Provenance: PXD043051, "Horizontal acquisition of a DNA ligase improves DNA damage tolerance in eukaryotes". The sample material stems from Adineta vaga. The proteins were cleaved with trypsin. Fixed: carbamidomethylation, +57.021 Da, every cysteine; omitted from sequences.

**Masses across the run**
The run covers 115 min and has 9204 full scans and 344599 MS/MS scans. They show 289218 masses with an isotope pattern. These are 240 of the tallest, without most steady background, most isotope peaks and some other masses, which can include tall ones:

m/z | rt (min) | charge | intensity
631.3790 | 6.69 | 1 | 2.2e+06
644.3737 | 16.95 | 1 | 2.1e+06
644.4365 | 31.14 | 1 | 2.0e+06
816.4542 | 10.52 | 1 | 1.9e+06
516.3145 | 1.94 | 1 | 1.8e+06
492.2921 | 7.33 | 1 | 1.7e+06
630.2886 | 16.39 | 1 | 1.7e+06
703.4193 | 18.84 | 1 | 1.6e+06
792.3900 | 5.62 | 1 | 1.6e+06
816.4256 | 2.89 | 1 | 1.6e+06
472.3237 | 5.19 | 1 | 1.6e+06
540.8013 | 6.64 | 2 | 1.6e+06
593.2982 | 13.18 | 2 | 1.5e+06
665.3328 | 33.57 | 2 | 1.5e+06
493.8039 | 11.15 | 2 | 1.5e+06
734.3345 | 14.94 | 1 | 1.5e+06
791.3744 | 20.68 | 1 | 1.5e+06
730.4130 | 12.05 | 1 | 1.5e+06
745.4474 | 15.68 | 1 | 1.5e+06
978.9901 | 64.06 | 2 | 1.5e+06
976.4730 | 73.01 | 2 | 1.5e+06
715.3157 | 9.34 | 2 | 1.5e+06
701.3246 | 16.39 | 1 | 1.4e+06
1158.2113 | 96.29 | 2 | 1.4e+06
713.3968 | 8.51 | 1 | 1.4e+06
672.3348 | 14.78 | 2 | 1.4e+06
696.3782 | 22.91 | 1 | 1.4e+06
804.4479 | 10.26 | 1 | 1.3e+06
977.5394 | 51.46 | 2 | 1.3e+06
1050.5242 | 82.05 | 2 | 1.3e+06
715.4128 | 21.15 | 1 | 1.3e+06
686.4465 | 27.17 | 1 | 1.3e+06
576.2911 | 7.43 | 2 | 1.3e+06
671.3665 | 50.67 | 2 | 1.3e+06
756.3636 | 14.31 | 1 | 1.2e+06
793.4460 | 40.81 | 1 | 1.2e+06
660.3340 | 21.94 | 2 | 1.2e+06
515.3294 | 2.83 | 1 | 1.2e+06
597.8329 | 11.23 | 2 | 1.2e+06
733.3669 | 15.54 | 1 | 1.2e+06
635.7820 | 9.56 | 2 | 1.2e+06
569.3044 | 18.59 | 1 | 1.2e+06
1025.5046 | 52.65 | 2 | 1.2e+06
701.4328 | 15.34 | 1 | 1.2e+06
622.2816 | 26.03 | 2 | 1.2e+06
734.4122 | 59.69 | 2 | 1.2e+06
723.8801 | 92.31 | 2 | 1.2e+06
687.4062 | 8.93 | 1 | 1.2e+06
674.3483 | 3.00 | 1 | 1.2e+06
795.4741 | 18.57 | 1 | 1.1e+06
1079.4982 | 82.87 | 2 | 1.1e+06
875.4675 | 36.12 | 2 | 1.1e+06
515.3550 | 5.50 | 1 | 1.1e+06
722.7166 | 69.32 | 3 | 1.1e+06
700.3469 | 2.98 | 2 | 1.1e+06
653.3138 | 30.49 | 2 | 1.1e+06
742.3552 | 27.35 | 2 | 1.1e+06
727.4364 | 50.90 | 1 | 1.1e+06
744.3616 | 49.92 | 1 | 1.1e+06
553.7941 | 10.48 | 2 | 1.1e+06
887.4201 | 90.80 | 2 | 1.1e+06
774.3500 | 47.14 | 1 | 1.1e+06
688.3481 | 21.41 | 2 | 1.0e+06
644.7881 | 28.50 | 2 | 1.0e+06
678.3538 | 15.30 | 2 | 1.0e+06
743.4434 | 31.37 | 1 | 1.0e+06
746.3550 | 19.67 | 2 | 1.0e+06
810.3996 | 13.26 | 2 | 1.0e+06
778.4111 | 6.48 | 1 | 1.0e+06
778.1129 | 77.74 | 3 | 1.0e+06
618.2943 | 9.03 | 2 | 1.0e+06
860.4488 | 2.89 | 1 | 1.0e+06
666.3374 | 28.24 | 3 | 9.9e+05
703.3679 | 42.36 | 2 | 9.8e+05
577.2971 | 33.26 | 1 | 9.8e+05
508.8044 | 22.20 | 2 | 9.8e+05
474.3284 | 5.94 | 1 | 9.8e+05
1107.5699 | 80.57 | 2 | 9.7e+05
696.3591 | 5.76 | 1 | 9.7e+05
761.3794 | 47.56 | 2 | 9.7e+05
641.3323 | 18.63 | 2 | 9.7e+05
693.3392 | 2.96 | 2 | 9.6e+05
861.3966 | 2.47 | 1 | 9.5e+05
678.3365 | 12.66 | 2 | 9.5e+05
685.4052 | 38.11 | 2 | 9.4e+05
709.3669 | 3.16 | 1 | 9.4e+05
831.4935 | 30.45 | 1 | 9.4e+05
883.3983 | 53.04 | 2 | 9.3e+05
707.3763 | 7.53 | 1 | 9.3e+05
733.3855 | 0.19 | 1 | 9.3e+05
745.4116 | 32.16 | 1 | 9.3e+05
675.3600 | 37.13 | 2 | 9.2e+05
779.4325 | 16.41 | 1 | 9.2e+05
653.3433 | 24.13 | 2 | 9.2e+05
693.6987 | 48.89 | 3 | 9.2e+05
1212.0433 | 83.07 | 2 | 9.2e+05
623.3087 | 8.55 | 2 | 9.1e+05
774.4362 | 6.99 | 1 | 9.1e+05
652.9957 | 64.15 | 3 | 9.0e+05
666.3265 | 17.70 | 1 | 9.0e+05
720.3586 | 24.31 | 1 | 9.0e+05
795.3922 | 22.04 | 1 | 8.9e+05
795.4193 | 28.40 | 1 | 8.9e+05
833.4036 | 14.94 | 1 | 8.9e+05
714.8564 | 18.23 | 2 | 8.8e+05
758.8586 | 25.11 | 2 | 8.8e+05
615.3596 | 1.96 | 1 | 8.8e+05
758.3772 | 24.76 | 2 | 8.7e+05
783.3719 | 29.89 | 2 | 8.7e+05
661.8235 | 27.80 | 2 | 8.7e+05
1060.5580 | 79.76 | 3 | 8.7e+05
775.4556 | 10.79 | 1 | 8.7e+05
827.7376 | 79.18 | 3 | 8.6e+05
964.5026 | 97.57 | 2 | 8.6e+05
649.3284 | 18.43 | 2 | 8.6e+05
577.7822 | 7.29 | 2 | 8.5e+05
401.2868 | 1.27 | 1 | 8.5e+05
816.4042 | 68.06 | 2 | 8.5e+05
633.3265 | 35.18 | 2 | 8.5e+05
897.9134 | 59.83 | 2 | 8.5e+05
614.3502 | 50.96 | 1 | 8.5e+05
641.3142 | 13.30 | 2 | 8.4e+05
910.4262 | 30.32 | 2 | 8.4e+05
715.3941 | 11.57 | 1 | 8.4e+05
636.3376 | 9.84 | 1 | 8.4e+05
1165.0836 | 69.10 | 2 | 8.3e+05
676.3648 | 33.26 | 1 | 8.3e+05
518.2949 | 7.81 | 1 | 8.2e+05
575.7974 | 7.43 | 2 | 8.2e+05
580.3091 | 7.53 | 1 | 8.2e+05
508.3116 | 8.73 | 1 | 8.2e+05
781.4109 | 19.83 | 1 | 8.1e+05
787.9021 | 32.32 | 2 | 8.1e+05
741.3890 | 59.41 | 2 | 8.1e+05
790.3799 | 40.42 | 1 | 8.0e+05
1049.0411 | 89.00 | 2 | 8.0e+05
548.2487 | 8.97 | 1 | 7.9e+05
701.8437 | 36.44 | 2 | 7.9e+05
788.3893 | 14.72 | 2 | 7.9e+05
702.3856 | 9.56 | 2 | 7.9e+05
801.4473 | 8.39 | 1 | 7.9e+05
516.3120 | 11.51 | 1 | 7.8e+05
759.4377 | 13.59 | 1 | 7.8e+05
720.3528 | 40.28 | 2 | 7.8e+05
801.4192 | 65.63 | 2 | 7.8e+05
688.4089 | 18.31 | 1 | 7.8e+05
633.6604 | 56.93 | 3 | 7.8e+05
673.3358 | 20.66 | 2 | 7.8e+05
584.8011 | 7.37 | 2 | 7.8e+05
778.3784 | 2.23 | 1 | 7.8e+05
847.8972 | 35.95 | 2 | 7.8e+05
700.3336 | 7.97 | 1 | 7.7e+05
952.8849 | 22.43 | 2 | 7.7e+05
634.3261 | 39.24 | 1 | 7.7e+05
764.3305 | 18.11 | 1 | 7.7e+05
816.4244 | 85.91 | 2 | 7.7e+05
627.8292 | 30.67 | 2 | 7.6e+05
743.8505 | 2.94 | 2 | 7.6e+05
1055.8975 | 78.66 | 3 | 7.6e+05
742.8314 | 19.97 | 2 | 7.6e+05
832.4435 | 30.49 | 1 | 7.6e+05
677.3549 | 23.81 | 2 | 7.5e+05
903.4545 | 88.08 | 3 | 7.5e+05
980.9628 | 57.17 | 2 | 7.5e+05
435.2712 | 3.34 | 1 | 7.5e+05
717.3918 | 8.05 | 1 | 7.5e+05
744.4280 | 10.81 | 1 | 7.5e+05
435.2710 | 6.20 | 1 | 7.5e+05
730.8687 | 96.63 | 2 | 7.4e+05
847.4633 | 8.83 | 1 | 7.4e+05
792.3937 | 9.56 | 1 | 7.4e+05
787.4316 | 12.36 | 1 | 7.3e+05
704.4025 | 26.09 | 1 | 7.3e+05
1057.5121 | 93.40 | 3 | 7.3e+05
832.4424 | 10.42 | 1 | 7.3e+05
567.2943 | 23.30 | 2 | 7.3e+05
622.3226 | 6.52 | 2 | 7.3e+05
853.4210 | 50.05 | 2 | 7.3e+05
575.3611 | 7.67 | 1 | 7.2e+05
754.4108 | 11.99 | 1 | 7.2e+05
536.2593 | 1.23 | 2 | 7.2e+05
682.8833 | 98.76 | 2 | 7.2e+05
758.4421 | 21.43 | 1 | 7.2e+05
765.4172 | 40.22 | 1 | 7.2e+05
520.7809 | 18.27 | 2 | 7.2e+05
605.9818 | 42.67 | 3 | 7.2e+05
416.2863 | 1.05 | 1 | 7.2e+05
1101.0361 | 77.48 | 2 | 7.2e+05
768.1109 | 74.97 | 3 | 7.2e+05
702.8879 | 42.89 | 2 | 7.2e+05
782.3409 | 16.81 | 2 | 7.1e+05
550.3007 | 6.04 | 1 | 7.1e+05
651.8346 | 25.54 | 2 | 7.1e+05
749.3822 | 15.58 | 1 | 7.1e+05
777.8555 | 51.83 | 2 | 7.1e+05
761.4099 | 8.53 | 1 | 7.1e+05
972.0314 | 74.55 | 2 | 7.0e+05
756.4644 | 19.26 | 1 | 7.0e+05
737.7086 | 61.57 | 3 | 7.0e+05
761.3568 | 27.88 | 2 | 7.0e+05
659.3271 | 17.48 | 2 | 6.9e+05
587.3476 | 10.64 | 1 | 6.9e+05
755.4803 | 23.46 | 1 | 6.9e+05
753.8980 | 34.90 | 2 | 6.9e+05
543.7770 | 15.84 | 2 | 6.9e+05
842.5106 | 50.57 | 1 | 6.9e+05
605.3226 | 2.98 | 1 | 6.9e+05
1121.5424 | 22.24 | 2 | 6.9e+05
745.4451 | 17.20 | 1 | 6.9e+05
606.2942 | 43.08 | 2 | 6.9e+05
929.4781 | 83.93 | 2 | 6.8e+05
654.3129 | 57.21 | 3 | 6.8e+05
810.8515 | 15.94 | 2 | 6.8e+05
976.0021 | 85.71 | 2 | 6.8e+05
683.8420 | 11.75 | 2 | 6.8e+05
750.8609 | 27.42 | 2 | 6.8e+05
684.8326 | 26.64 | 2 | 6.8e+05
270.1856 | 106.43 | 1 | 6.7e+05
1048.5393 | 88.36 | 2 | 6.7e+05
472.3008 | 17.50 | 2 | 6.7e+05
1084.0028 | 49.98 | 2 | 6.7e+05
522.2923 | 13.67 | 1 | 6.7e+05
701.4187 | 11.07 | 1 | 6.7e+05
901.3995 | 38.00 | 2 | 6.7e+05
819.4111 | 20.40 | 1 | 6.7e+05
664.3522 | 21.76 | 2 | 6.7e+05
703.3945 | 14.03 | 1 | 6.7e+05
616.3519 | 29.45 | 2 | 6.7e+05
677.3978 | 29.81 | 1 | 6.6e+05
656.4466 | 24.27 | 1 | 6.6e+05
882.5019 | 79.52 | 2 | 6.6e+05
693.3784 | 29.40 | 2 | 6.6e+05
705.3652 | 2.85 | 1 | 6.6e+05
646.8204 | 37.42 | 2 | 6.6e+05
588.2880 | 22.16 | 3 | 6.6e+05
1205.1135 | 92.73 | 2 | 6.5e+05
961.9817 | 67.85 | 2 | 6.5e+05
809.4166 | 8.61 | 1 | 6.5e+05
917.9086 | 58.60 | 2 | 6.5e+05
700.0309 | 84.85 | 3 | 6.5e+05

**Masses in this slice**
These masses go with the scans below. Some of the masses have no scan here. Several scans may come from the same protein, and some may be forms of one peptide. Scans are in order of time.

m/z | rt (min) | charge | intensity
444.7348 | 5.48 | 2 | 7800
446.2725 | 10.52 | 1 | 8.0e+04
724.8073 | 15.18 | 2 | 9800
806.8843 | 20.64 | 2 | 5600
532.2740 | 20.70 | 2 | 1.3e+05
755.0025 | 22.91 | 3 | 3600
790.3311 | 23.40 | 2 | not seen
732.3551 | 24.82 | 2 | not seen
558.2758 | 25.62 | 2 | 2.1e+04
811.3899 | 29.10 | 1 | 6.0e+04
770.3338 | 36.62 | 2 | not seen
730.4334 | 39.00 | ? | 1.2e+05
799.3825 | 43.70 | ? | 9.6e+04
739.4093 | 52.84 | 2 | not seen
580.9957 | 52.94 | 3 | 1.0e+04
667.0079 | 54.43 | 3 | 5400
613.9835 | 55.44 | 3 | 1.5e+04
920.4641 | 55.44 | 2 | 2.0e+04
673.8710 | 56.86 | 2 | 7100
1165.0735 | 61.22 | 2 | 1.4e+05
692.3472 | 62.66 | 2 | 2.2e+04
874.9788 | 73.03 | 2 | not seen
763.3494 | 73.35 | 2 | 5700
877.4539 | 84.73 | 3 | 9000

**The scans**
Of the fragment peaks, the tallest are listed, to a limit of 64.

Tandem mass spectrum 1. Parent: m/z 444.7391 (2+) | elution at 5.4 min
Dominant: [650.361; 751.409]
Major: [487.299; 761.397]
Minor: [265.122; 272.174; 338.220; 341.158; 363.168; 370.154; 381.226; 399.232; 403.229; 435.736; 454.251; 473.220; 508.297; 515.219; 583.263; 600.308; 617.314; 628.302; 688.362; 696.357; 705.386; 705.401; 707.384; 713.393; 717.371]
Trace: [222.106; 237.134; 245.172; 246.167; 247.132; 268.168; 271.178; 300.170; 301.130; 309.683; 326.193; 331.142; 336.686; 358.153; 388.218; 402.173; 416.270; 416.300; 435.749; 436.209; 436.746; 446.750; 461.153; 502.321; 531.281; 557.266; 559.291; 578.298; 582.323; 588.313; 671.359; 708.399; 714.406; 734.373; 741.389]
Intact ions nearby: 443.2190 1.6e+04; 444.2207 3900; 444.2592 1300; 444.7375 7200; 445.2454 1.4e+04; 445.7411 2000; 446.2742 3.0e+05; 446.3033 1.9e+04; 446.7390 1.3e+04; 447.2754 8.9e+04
Peaks accounted for: 487.299 y4; 650.361 y5 +Y; 751.409 y6 +T; 402.173 b3 +HTY; 473.220 b4 +A; 271.178 y2-NH3; 399.232 y3-NH3; 734.373 y6-NH3; 583.263 b5-H2O; 435.736 precursor-H2O(2+); 363.168 internal-YAQ
Best candidate: HTYAQLR
Certainty: weak
From: Unconventional myosin-VI (XAT740_LOCUS16929, A0A814M620, Adineta ricciae), if the peptide is right

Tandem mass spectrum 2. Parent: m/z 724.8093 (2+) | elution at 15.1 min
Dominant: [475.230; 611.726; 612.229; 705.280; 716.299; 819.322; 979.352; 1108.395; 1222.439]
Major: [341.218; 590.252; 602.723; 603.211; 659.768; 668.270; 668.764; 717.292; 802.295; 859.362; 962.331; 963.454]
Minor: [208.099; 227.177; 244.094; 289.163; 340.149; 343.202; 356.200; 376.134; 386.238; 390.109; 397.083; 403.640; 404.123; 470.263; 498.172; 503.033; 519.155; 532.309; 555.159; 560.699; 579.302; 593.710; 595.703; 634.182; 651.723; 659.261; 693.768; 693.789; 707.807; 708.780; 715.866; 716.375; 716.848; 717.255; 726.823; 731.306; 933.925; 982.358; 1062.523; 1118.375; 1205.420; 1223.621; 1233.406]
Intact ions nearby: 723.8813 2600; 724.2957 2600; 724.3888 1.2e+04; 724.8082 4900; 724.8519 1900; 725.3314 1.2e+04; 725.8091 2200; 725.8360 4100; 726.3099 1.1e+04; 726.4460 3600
Peaks accounted for: 289.163 y2 +NR; 475.230 y4 +GE; 590.252 y5 +D; 705.280 y6 +D; 819.322 y7 +N; 979.352 y8 +C; 1108.395 y9 +E; 1222.439 y10 +N; 611.726 y10(2+); 668.270 y11(2+) +I; 227.177 b2 +II; 341.218 b3 +N; 470.263 b4 +E; 859.362 b7 +CND; 802.295 y7-NH3; 962.331 y8-NH3; 1205.420 y10-NH3; 602.723 y10-H2O(2+); 603.211 y10-NH3(2+); 659.261 y11-H2O(2+); 716.299 precursor-NH3(2+); 244.094 internal-NE; 390.109 internal-CND; 404.123 internal-NEC; 612.229 y10(2+) isotope; 659.768 y11-H2O(2+) isotope
Best candidate: IINECNDDGENR
Certainty: very strong
From: RWD domain-containing protein (IZO911_LOCUS20281, A0A814KEJ6, Adineta steineri)

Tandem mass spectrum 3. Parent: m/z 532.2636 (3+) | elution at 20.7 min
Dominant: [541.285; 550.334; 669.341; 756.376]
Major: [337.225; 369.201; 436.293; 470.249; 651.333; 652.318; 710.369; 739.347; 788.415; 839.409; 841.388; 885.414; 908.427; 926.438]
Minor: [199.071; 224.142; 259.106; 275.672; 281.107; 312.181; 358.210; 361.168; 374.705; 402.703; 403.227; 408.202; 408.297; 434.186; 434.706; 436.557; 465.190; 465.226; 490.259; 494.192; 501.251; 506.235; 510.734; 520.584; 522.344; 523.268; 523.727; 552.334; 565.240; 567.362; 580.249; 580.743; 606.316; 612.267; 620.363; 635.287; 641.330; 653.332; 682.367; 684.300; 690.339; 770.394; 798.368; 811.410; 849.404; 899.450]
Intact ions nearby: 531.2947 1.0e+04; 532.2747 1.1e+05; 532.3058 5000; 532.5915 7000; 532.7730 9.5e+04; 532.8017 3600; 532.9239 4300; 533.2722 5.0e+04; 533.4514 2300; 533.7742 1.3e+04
Peaks accounted for: -
Best candidate: unknown

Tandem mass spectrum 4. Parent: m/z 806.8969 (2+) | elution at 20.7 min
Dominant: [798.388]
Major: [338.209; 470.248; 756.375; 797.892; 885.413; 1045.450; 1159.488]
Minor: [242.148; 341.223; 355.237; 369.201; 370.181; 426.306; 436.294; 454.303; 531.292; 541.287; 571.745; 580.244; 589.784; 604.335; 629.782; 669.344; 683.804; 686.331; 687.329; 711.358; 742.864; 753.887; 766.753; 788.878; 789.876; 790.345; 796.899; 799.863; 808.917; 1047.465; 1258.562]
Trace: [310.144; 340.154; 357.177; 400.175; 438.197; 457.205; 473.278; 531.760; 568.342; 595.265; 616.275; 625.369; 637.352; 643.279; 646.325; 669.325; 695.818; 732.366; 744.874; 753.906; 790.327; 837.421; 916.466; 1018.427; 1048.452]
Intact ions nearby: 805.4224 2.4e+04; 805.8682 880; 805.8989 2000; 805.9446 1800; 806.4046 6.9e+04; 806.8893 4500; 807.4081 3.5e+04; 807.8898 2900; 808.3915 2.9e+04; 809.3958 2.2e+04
Peaks accounted for: 369.201 y3 +GHR; 470.248 y4 +T; 541.287 y5 +A; 669.344 y6 +Q; 756.375 y7 +S; 885.413 y8 +E; 1045.450 y9 +C; 1159.488 y10 +N; 580.244 y10(2+); 1258.562 y11 +V; 629.782 y11(2+); 686.331 y12(2+) +L; 742.864 y13(2+) +L; 242.148 b2 +QL; 355.237 b3 +L; 454.303 b4 +V; 568.342 b5 +N; 370.181 y7-NH3(2+); 571.745 y10-NH3(2+); 338.209 b3-NH3; 436.294 b4-H2O; 711.358 b6-NH3; 426.306 a4; 797.892 precursor-H2O(2+); 798.388 precursor-NH3(2+)
Best candidate: QLLVNCESQATGHR
Certainty: very strong
From: 39S ribosomal protein L33, mitochondrial (EDS130_LOCUS10275, A0A814AD21, Adineta ricciae)

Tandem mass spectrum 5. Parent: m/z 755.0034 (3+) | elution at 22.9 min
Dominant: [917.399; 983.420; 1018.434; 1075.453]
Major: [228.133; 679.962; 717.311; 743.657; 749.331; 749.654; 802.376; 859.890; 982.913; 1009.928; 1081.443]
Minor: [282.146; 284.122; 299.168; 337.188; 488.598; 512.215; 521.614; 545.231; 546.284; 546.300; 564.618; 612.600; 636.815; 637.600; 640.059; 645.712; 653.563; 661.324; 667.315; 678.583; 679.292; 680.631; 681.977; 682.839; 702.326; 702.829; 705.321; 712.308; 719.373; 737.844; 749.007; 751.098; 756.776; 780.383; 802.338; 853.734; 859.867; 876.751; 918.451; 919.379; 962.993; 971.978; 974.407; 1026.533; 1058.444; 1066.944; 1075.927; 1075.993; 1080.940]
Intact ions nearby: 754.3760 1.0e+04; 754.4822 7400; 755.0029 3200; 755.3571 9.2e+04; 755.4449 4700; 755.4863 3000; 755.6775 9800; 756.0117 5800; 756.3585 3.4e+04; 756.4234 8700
Peaks accounted for: 546.300 y4; 661.324 y5 +D; 859.867 y14(2+); 917.399 y15(2+) +D; 982.913 y16(2+) +M; 1018.434 y17(2+) +A; 679.292 y17(3+); 1075.453 y18(2+) +N; 228.133 b2 +IN; 299.168 b3 +A; 545.231 b5 +MD; 974.407 y16-NH3(2+); 1009.928 y17-NH3(2+); 1066.944 y18-NH3(2+); 282.146 b3-NH3; 749.007 precursor-H2O(3+); 749.331 precursor-NH3(3+); 983.420 y16(2+) isotope
Best candidate: INAMDEEANEEQVD(+14.02)DKENR
Certainty: very weak
Also possible: INAMDE(+14.02)EANEEQVDDKENR (very weak); INAMDEE(+14.02)ANEEQVDDKENR (very weak); INAMDEEANE(+14.02)EQVDDKENR (very weak)
From: Unconventional myosin-VI (XAT740_LOCUS16929, A0A814M620, Adineta ricciae), if the peptide is right

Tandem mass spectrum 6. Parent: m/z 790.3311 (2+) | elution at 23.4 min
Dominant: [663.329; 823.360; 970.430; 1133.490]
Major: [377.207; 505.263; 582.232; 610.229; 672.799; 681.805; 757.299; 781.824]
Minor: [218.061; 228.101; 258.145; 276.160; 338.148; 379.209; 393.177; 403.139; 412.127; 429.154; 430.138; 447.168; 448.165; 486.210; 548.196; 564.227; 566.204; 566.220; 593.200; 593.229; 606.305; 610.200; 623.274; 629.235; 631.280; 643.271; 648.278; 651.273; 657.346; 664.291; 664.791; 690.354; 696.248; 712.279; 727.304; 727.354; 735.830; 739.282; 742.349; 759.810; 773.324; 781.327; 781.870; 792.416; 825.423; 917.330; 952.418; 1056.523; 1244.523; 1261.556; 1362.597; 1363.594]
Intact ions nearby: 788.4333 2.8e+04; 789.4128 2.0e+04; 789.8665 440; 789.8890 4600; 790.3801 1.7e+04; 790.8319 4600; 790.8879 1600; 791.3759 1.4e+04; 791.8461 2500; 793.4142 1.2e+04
Peaks accounted for: 276.160 y2 +EK; 377.207 y3 +T; 505.263 y4 +Q; 606.305 y5 +T; 663.329 y6 +G; 823.360 y7 +C; 970.430 y8 +F; 1133.490 y9 +Y; 1261.556 y10 +Q; 631.280 y10(2+); 1362.597 y11 +T; 681.805 y11(2+); 218.061 b2 +GC; 447.168 b4 +TQ; 610.229 b5 +Y; 757.299 b6 +F; 917.330 b7 +C; 258.145 y2-H2O; 952.418 y8-H2O; 1244.523 y10-NH3; 672.799 y11-H2O(2+); 429.154 b4-H2O; 430.138 b4-NH3; 593.200 b5-NH3; 739.282 b6-H2O; 582.232 a5; 781.327 precursor-H2O(2+); 781.824 precursor-NH3(2+); 393.177 internal-TQY; 1363.594 y11 isotope
Best candidate: GCTQYFCGTQTEK
Certainty: very strong
From: Unconventional myosin-VI (XAT740_LOCUS16929, A0A814M620, Adineta ricciae)

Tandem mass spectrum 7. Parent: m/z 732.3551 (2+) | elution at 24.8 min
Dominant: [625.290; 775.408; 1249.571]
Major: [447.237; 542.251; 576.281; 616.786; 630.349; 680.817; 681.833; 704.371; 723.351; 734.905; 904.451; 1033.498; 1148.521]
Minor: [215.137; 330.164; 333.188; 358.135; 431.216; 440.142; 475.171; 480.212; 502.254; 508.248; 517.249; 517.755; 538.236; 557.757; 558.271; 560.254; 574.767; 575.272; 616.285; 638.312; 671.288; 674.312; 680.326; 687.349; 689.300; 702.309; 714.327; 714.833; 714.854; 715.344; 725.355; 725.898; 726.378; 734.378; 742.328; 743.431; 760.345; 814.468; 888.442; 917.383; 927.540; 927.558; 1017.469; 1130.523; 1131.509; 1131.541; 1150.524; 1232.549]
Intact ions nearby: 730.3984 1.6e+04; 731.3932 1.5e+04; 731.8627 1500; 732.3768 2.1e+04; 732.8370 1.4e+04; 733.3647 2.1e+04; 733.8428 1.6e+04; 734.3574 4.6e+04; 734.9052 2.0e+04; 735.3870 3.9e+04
Peaks accounted for: 333.188 y2 +WK; 447.237 y3 +N; 576.281 y4 +E; 704.371 y5 +K; 775.408 y6 +A; 904.451 y7 +E; 1033.498 y8 +E; 517.249 y8(2+); 1148.521 y9 +D; 574.767 y9(2+); 1249.571 y10 +T; 625.290 y10(2+); 681.833 y11(2+) +L; 215.137 b2 +TL; 431.216 b4 +TD; 560.254 b5 +E; 689.300 b6 +E; 760.345 b7 +A; 888.442 b8 +K; 1017.469 b9 +E; 1131.509 b10 +N; 558.271 y4-H2O; 687.349 y5-NH3; 508.248 y8-H2O(2+); 1130.523 y9-H2O; 1232.549 y10-NH3; 616.285 y10-H2O(2+); 616.786 y10-NH3(2+); 542.251 b5-H2O; 671.288 b6-H2O; 742.328 b7-H2O; 557.757 b10-NH3(2+); 723.351 precursor-H2O(2+); 330.164 internal-LTD; 475.171 internal-TDEE; 517.755 y8(2+) isotope; 575.272 y9(2+) isotope
Best candidate: TLTDEEAKENWK
Certainty: very strong
From: Unconventional myosin-VI (XAT740_LOCUS16929, A0A814M620, Adineta ricciae)

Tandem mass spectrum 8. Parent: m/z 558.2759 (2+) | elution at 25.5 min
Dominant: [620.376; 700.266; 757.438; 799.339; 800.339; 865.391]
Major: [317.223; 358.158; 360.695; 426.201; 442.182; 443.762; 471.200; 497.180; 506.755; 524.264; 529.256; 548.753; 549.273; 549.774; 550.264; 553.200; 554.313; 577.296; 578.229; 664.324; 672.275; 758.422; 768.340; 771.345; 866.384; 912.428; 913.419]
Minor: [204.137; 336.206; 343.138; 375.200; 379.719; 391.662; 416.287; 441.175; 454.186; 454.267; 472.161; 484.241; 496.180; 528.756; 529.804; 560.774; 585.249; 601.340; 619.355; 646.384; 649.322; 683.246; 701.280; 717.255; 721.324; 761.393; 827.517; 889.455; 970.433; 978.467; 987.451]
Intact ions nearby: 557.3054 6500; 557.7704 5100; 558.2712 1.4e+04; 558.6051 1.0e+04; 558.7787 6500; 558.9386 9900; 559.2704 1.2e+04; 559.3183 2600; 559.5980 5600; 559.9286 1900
Peaks accounted for: 204.137 y2 +GK; 317.223 y3 +L; 416.287 y4 +V; 620.376 y6 +GF; 757.438 y7 +H; 496.180 b4; 553.200 b5 +G; 700.266 b6 +F; 799.339 b7 +V; 912.428 b8 +L; 683.246 b6-NH3; 391.662 b7-NH3(2+); 672.275 a6; 771.345 a7; 549.273 precursor-H2O(2+); 549.774 precursor-NH3(2+); 471.200 internal-EHGF; 800.339 b7 isotope
Best candidate: DNEHGFVLGK
Certainty: very strong
From: Unconventional myosin-VI (XAT740_LOCUS16929, A0A814M620, Adineta ricciae)

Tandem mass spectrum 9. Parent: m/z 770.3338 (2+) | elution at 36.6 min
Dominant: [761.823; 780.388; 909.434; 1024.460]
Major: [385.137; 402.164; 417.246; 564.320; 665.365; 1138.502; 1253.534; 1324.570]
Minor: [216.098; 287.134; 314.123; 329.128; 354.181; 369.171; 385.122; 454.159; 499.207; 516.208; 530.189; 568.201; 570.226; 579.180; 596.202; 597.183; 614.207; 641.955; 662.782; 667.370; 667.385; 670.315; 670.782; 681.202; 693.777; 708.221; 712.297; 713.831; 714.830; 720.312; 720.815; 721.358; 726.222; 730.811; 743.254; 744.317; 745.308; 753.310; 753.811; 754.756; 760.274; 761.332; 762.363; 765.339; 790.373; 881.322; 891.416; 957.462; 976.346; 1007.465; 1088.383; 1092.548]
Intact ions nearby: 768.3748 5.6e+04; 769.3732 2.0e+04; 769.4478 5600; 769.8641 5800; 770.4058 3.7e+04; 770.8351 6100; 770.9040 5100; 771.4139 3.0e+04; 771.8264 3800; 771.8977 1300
Peaks accounted for: 417.246 y3 +LER; 564.320 y4 +F; 665.365 y5 +T; 780.388 y6 +D; 909.434 y7 +E; 1024.460 y8 +D; 1138.502 y9 +N; 1253.534 y10 +D; 1324.570 y11 +A; 662.782 y11(2+); 216.098 b2 +TN; 287.134 b3 +A; 402.164 b4 +D; 516.208 b5 +N; 760.274 b7 +DE; 976.346 b9 +DT; 891.416 y7-H2O; 385.137 b4-NH3; 614.207 b6-NH3; 743.254 b7-NH3; 761.332 precursor-H2O(2+); 761.823 precursor-NH3(2+)
Best candidate: TNADNDEDTFLER
Certainty: very strong
From: Unconventional myosin-VI (XAT740_LOCUS16929, A0A814M620, Adineta ricciae)

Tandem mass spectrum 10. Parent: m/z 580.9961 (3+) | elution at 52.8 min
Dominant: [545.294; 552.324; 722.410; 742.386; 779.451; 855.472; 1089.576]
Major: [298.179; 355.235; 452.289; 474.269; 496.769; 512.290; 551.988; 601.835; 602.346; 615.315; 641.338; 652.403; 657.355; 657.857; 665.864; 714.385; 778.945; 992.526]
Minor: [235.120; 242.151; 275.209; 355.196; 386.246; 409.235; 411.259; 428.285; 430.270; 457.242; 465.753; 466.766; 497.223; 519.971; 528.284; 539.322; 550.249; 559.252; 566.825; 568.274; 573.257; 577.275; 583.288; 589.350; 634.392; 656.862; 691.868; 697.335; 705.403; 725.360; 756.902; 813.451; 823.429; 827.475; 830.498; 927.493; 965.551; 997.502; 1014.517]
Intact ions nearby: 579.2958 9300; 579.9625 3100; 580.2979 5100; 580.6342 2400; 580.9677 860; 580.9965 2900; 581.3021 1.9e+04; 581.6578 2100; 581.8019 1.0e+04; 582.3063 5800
Peaks accounted for: 641.338 y5; 742.386 y6 +T; 855.472 y7 +I; 992.526 y8 +H; 496.769 y8(2+); 1089.576 y9 +P; 545.294 y9(2+); 601.835 y10(2+) +L; 665.864 y11(2+) +Q; 722.410 y12(2+) +L; 778.945 y13(2+) +L; 827.475 y14(2+) +P; 551.988 y14(3+); 298.179 b3 +SPL; 411.259 b4 +L; 539.322 b5 +Q; 652.403 b6 +L; 725.360 y6-NH3; 656.862 y11-H2O(2+); 657.355 y11-NH3(2+); 634.392 b6-H2O; 235.120 internal-PH; 242.151 internal-LQ; 355.235 internal-LLQ; 452.289 internal-PLLQ; 552.324 y14(3+) isotope; 657.857 y11-NH3(2+) isotope; 779.451 y13(2+) isotope
Best candidate: SPLLQLPHITE(-18.01)NQLR
Certainty: very weak
Also possible: SPLLQLPHIT(-18.01)ENQLR (very weak)
From: Unconventional myosin-VI (XAT740_LOCUS16929, A0A814M620, Adineta ricciae), if the peptide is right

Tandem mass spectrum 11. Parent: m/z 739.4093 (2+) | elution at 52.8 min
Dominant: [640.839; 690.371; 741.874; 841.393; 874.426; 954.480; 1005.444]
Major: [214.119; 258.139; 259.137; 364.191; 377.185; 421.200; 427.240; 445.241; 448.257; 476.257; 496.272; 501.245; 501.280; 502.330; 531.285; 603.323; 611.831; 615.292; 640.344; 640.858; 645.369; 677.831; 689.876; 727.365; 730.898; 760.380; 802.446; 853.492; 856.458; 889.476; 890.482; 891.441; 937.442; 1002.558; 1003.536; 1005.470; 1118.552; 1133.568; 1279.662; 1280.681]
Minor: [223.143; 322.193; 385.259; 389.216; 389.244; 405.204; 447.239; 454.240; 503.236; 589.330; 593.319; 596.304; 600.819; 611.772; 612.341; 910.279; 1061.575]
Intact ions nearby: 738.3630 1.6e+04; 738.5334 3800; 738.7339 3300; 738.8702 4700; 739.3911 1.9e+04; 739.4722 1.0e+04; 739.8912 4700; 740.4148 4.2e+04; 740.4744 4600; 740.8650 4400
Peaks accounted for: 389.244 y3 +LEK; 502.330 y4 +L; 802.446 y6 +HY; 889.476 y7 +S; 445.241 y7(2+); 1002.558 y8 +I; 611.831 y10(2+) +GY; 1279.662 y11 +G; 640.344 y11(2+); 689.876 y12(2+) +V; 476.257 b5; 589.330 b6 +I; 603.323 y10-NH3(2+); 448.257 a5; 730.898 precursor-NH3(2+)
Best candidate: VVGGYISHYLLEK
Certainty: very strong
From: Unconventional myosin-VI (XAT740_LOCUS16929, A0A814M620, Adineta ricciae)

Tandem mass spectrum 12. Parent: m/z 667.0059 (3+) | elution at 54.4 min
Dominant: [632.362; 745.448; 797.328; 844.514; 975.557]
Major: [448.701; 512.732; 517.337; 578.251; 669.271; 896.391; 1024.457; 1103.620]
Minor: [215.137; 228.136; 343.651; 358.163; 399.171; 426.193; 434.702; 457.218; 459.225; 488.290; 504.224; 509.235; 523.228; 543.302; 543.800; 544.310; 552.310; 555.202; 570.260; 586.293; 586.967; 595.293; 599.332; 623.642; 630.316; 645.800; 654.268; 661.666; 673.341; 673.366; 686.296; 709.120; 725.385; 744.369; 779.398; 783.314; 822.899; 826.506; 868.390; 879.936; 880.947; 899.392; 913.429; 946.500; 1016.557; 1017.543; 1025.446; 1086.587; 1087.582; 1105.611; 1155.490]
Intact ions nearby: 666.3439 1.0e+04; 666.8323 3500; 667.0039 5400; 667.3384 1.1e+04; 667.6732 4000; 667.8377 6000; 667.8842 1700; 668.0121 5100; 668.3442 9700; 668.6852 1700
Peaks accounted for: 517.337 y4; 632.362 y5 +D; 745.448 y6 +L; 844.514 y7 +V; 975.557 y8 +M; 488.290 y8(2+); 1103.620 y9 +Q; 552.310 y9(2+); 586.293 y14(3+); 509.235 b4; 669.271 b5 +C; 797.328 b6 +Q; 399.171 b6(2+); 896.391 b7 +V; 448.701 b7(2+); 1024.457 b8 +Q; 512.732 b8(2+); 1155.490 b9 +M; 578.251 b9(2+); 826.506 y7-H2O; 1086.587 y9-NH3; 543.302 y9-H2O(2+); 543.800 y9-NH3(2+); 504.224 b8-NH3(2+); 215.137 a2; 228.136 internal-QV; 358.163 internal-LDE; 459.225 internal-MVLD; 555.202 internal-HECQ; 1087.582 y9-NH3 isotope
Best candidate: IEHECQVQMVLDELKK
Certainty: very strong
From: RWD domain-containing protein (IZO911_LOCUS20281, A0A814KEJ6, Adineta steineri)

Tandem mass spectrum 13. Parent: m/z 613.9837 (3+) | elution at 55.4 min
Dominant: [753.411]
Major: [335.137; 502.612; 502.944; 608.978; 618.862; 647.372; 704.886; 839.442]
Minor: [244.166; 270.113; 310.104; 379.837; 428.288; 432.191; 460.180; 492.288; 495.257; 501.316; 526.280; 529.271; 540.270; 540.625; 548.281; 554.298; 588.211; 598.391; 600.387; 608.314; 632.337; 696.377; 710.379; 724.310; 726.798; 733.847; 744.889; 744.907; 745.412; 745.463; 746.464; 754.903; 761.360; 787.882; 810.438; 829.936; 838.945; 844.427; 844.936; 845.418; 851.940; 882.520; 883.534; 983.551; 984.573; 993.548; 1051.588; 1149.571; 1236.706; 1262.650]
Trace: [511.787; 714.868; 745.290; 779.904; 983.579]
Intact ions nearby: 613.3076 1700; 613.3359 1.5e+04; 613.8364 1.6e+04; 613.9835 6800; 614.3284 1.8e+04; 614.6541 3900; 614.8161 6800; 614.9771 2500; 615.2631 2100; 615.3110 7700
Peaks accounted for: 244.166 y2 +PK; 428.288 y4 +AL; 598.391 y6 +GI; 745.463 y7 +F; 882.520 y8 +H; 983.579 y9 +T; 492.288 y9(2+); 1236.706 y12 +PGV; 618.862 y12(2+); 647.372 y13(2+) +G; 704.886 y14(2+) +D; 753.411 y15(2+) +P; 502.612 y15(3+); 810.438 y16(2+) +N; 540.625 y16(3+); 838.945 y17(2+) +G; 335.137 b3 +YGN; 432.191 b4 +P; 696.377 y14-NH3(2+); 744.889 y15-NH3(2+); 829.936 y17-H2O(2+); 733.847 b15-NH3(2+); 608.314 precursor-NH3(3+); 502.944 y15(3+) isotope; 839.442 y17(2+) isotope
Best candidate: YGNPDGPGVTHFGIALPK
Certainty: very strong
From: Unconventional myosin-VI (XAT740_LOCUS16929, A0A814M620, Adineta ricciae)

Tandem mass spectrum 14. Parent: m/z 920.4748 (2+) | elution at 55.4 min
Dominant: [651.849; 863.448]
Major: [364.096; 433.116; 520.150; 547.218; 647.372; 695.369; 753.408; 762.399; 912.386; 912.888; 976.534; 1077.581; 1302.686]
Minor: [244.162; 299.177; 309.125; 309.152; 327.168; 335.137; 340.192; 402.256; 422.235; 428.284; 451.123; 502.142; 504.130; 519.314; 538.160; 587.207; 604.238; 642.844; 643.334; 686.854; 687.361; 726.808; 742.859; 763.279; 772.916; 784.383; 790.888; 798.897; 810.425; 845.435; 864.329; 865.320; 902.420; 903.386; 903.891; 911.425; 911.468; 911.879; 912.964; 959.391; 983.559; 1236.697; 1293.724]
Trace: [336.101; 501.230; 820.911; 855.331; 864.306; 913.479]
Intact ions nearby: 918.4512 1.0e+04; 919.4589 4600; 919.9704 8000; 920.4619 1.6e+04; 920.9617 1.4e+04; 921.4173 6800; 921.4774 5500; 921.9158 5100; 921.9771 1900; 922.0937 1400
Same neutral mass as scan 13, in a different charge state and at about the same time. The peaks in common include scan 13's b3, y2, y4, y9, y12, y13(2+), y15(2+) and y16(2+).
Peaks accounted for: 244.162 y2 +PK; 428.284 y4 +AL; 983.559 y9; 1236.697 y12 +PGV; 1293.724 y13 +G; 647.372 y13(2+); 753.408 y15(2+) +PD; 810.425 y16(2+) +N; 335.137 b3 +YGN; 547.218 b5 +PD; 604.238 b6 +G; 798.897 b16(2+); 587.207 b6-NH3; 911.468 precursor-H2O(2+)
Best candidate: YGNPDGPGVTHFGIALPK
Certainty: strong
From: Unconventional myosin-VI (XAT740_LOCUS16929, A0A814M620, Adineta ricciae)

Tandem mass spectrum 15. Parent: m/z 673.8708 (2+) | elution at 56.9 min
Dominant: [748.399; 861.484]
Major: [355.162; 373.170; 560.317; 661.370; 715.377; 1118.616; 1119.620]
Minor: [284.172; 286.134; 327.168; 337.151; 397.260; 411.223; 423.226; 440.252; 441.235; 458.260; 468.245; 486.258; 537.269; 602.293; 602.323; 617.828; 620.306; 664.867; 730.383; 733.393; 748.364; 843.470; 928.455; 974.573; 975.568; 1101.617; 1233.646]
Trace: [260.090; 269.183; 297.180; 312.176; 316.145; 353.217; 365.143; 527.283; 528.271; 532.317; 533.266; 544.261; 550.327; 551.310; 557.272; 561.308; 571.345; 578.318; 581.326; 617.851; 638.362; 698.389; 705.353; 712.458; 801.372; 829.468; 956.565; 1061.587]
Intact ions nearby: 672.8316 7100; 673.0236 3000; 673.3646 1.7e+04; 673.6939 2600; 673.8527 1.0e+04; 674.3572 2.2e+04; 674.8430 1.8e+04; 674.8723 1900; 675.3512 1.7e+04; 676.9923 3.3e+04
Peaks accounted for: 284.172 y2 +HK; 397.260 y3 +L; 560.317 y4 +Y; 661.370 y5 +T; 748.399 y6 +S; 861.484 y7 +I; 974.573 y8 +L; 1061.587 y9 +S; 1118.616 y10 +G; 1233.646 y11 +D; 373.170 b4; 486.258 b5 +L; 730.383 y6-H2O; 843.470 y7-H2O; 956.565 y8-H2O; 551.310 y10-NH3(2+); 355.162 b4-H2O; 468.245 b5-H2O; 581.326 b6-H2O; 458.260 a5; 664.867 precursor-H2O(2+); 260.090 internal-DGS; 975.568 y8 isotope; 1119.620 y10 isotope
Best candidate: LDGSLISTYLHK
Certainty: very strong
From: T4 RNA ligase 1 C-terminal domain-containing protein (JYZ213_LOCUS28855, A0A819S6L9, Adineta steineri)

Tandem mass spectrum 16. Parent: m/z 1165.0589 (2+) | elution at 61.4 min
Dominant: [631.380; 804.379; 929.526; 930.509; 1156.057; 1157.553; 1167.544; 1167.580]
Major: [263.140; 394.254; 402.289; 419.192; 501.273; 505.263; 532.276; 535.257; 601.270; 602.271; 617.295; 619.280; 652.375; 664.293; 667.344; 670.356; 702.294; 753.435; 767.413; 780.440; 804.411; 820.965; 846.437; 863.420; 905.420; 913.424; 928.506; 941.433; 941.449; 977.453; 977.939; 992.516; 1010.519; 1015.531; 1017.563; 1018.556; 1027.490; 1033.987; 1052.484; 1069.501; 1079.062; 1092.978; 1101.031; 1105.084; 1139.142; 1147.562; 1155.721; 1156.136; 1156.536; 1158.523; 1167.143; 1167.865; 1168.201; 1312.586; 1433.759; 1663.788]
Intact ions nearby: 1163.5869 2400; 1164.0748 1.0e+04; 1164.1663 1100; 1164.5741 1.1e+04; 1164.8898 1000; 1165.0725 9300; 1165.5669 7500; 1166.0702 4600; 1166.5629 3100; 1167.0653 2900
Peaks accounted for: 419.192 y3 +EDR; 532.276 y4 +I; 804.379 y7 +SGQ; 941.449 y8 +H; 1069.501 y10 +GA; 535.257 y10(2+); 913.424 y16(2+); 977.453 y17(2+) +Q; 1033.987 y18(2+) +L; 263.140 b2 +YV; 667.344 b5 +LQY; 780.440 b6 +L; 1010.519 b8 +TE; 1052.484 y10-NH3; 992.516 b8-H2O; 1156.057 precursor-H2O(2+); 1156.536 precursor-NH3(2+)
Best candidate: YVLQYLTESYGAHSGQIEDR
Certainty: very strong
From: Unconventional myosin-VI (XAT740_LOCUS16929, A0A814M620, Adineta ricciae)

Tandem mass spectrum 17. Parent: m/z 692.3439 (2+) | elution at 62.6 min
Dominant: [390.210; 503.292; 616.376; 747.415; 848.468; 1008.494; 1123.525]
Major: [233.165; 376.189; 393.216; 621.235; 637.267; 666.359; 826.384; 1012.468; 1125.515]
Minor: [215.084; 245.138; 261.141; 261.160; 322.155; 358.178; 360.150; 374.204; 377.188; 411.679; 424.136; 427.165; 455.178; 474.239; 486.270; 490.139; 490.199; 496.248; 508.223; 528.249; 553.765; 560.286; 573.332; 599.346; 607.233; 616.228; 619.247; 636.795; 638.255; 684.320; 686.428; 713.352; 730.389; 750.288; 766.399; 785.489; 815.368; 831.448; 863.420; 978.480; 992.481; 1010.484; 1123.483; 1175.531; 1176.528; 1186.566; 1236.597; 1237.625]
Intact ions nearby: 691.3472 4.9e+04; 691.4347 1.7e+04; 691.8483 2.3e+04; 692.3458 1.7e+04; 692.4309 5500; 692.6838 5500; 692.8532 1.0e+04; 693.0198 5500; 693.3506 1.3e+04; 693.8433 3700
Peaks accounted for: 390.210 y3 +TNR; 503.292 y4 +I; 616.376 y5 +L; 747.415 y6 +M; 848.468 y7 +T; 1008.494 y8 +C; 1123.525 y9 +D; 1236.597 y10 +L; 261.160 b2 +FL; 376.189 b3 +D; 637.267 b5 +CT; 486.270 y4-NH3; 599.346 y5-NH3; 730.389 y6-NH3; 831.448 y7-NH3; 358.178 b3-H2O; 619.247 b5-H2O; 750.288 b6-H2O; 233.165 a2; 490.199 internal-LDCT
Best candidate: FLDCTMLITNR
Certainty: very strong
From: Mitochondrial import inner membrane translocase subunit (BJG266_LOCUS40708, A0A816D6U1, Adineta steineri)

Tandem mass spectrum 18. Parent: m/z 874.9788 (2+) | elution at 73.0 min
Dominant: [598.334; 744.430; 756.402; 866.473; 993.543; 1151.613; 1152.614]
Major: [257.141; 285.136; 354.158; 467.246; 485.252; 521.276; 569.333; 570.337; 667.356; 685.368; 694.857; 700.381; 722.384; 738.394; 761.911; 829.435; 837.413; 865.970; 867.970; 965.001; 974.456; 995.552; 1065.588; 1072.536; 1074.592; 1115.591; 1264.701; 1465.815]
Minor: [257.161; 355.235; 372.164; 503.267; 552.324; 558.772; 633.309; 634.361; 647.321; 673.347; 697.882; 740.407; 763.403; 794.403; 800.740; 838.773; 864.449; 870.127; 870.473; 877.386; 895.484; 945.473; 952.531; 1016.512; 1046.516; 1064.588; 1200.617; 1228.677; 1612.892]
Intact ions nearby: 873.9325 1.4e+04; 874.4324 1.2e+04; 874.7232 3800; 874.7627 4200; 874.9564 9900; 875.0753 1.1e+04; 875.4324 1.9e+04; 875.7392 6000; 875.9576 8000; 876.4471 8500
Peaks accounted for: 521.276 y4; 634.361 y5 +L; 993.543 y8 +PVY; 1064.588 y9 +A; 1151.613 y10 +S; 1264.701 y11 +I; 285.136 b2 +HF; 372.164 b3 +S; 485.252 b4 +L; 598.334 b5 +I; 685.368 b6 +S; 756.402 b7 +A; 952.531 b9 +PV; 1115.591 b10 +Y; 1228.677 b11 +L; 694.857 b12(2+) +C; 503.267 y4-H2O; 354.158 b3-H2O; 467.246 b4-H2O; 667.356 b6-H2O; 738.394 b7-H2O; 257.141 a2; 570.337 a5; 865.970 precursor-H2O(2+); 633.309 internal-PVYLC; 866.473 precursor-H2O(2+) isotope; 1065.588 y9 isotope; 1152.614 y10 isotope
Best candidate: HFSLISAPVYLCTLK
Certainty: very strong
From: Unconventional myosin-VI (XAT740_LOCUS16929, A0A814M620, Adineta ricciae)

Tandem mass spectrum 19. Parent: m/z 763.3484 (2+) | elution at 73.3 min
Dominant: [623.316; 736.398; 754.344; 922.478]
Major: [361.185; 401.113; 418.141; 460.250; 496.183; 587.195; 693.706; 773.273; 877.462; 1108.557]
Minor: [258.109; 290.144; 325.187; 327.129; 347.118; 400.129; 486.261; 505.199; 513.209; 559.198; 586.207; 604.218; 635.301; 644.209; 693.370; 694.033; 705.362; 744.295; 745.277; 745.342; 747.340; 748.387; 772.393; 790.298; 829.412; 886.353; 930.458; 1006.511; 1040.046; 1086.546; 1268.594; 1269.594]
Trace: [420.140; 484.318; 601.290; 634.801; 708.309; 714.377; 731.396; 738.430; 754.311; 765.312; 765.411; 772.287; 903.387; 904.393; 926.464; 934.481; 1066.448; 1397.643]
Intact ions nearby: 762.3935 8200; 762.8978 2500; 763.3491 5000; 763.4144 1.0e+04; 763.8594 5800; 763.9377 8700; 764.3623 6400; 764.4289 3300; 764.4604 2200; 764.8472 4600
Peaks accounted for: 290.144 y2 +DR; 361.185 y3 +A; 460.250 y4 +V; 623.316 y5 +Y; 736.398 y6 +L; 922.478 y7 +W; 1108.557 y8 +W; 1268.594 y9 +C; 634.801 y9(2+); 1397.643 y10 +E; 258.109 b2 +QE; 418.141 b3 +C; 604.218 b4 +W; 790.298 b5 +W; 903.387 b6 +L; 1066.448 b7 +Y; 400.129 b3-H2O; 401.113 b3-NH3; 586.207 b4-H2O; 587.195 b4-NH3; 772.287 b5-H2O; 773.273 b5-NH3; 886.353 b6-NH3; 754.344 precursor-H2O(2+); 347.118 internal-CW; 904.393 b6 isotope; 1269.594 y9 isotope
Best candidate: QECWWLYVADR
Certainty: very strong
From: Unconventional myosin-VI (XAT740_LOCUS16929, A0A814M620, Adineta ricciae)
Apparently also in the isolation window: ILTIGVTDLDPDVR, charge 2, m/z 763.93; its peaks: 714.377 y6; 829.412 y7; 930.458 y8; 1086.546 y10

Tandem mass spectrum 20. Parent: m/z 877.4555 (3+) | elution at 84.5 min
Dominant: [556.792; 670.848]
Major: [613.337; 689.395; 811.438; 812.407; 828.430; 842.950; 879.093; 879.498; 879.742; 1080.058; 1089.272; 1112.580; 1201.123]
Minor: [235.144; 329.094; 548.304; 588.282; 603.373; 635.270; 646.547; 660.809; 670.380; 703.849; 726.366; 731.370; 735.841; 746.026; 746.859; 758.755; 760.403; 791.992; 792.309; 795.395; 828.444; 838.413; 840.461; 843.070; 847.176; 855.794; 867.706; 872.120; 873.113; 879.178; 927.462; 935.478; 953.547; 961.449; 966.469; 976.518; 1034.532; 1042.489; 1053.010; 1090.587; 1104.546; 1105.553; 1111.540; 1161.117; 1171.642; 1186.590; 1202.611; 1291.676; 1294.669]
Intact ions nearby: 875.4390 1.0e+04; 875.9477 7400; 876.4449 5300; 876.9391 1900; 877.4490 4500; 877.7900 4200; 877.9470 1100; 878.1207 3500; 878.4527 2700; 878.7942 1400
Peaks accounted for: -
Best candidate: not identified

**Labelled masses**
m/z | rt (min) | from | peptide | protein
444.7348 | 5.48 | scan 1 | HTYAQLR (uncertain) | Unconventional myosin-VI (A0A814M620), if the peptide is right
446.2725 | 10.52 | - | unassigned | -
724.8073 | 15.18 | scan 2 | IINECNDDGENR | RWD domain-containing protein (A0A814KEJ6)
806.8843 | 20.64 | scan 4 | QLLVNCESQATGHR | 39S ribosomal protein L33, mitochondrial (A0A814AD21)
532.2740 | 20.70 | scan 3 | unassigned | -
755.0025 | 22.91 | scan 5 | INAMDEEANEEQVD(+14.02)DKENR (only a guess) | Unconventional myosin-VI (A0A814M620), if the peptide is right
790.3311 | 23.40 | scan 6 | GCTQYFCGTQTEK | Unconventional myosin-VI (A0A814M620)
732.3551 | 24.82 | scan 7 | TLTDEEAKENWK | Unconventional myosin-VI (A0A814M620)
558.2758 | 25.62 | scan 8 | DNEHGFVLGK | Unconventional myosin-VI (A0A814M620)
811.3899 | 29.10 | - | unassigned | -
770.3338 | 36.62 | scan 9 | TNADNDEDTFLER | Unconventional myosin-VI (A0A814M620)
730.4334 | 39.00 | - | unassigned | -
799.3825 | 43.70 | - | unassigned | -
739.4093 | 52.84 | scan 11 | VVGGYISHYLLEK | Unconventional myosin-VI (A0A814M620)
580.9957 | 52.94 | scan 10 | SPLLQLPHITE(-18.01)NQLR (only a guess) | Unconventional myosin-VI (A0A814M620), if the peptide is right
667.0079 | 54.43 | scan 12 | IEHECQVQMVLDELKK | RWD domain-containing protein (A0A814KEJ6)
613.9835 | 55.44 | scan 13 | YGNPDGPGVTHFGIALPK | Unconventional myosin-VI (A0A814M620)
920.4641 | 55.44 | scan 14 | YGNPDGPGVTHFGIALPK | Unconventional myosin-VI (A0A814M620)
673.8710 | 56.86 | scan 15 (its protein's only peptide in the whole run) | LDGSLISTYLHK | T4 RNA ligase 1 C-terminal domain-containing protein (A0A819S6L9) (rests on one peptide)
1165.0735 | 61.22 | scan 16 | YVLQYLTESYGAHSGQIEDR | Unconventional myosin-VI (A0A814M620)
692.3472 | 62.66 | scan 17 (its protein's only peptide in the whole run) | FLDCTMLITNR | Mitochondrial import inner membrane translocase subunit (A0A816D6U1) (rests on one peptide)
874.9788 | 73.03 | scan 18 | HFSLISAPVYLCTLK | Unconventional myosin-VI (A0A814M620)
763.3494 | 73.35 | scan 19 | QECWWLYVADR | Unconventional myosin-VI (A0A814M620)
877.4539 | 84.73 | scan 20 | unassigned | -

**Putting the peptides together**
- Scans 2 and 12: 2 peptides of RWD domain-containing protein (IZO911_LOCUS20281, A0A814KEJ6, Adineta steineri). These scans cover residues 181-196 and 219-230 of its 283 residues.
- Scans 6, 7, 8, 9, 11, 13, 14, 16, 18 and 19: 9 peptides of Unconventional myosin-VI (XAT740_LOCUS16929, A0A814M620, Adineta ricciae). These scans cover residues 14-23, 164-183, 222-234, 279-291, 1406-1417, 1419-1436, 1882-1894, 1925-1935 and 1937-1951 of its 2033 residues. Scans 1, 5 and 10 may belong here too.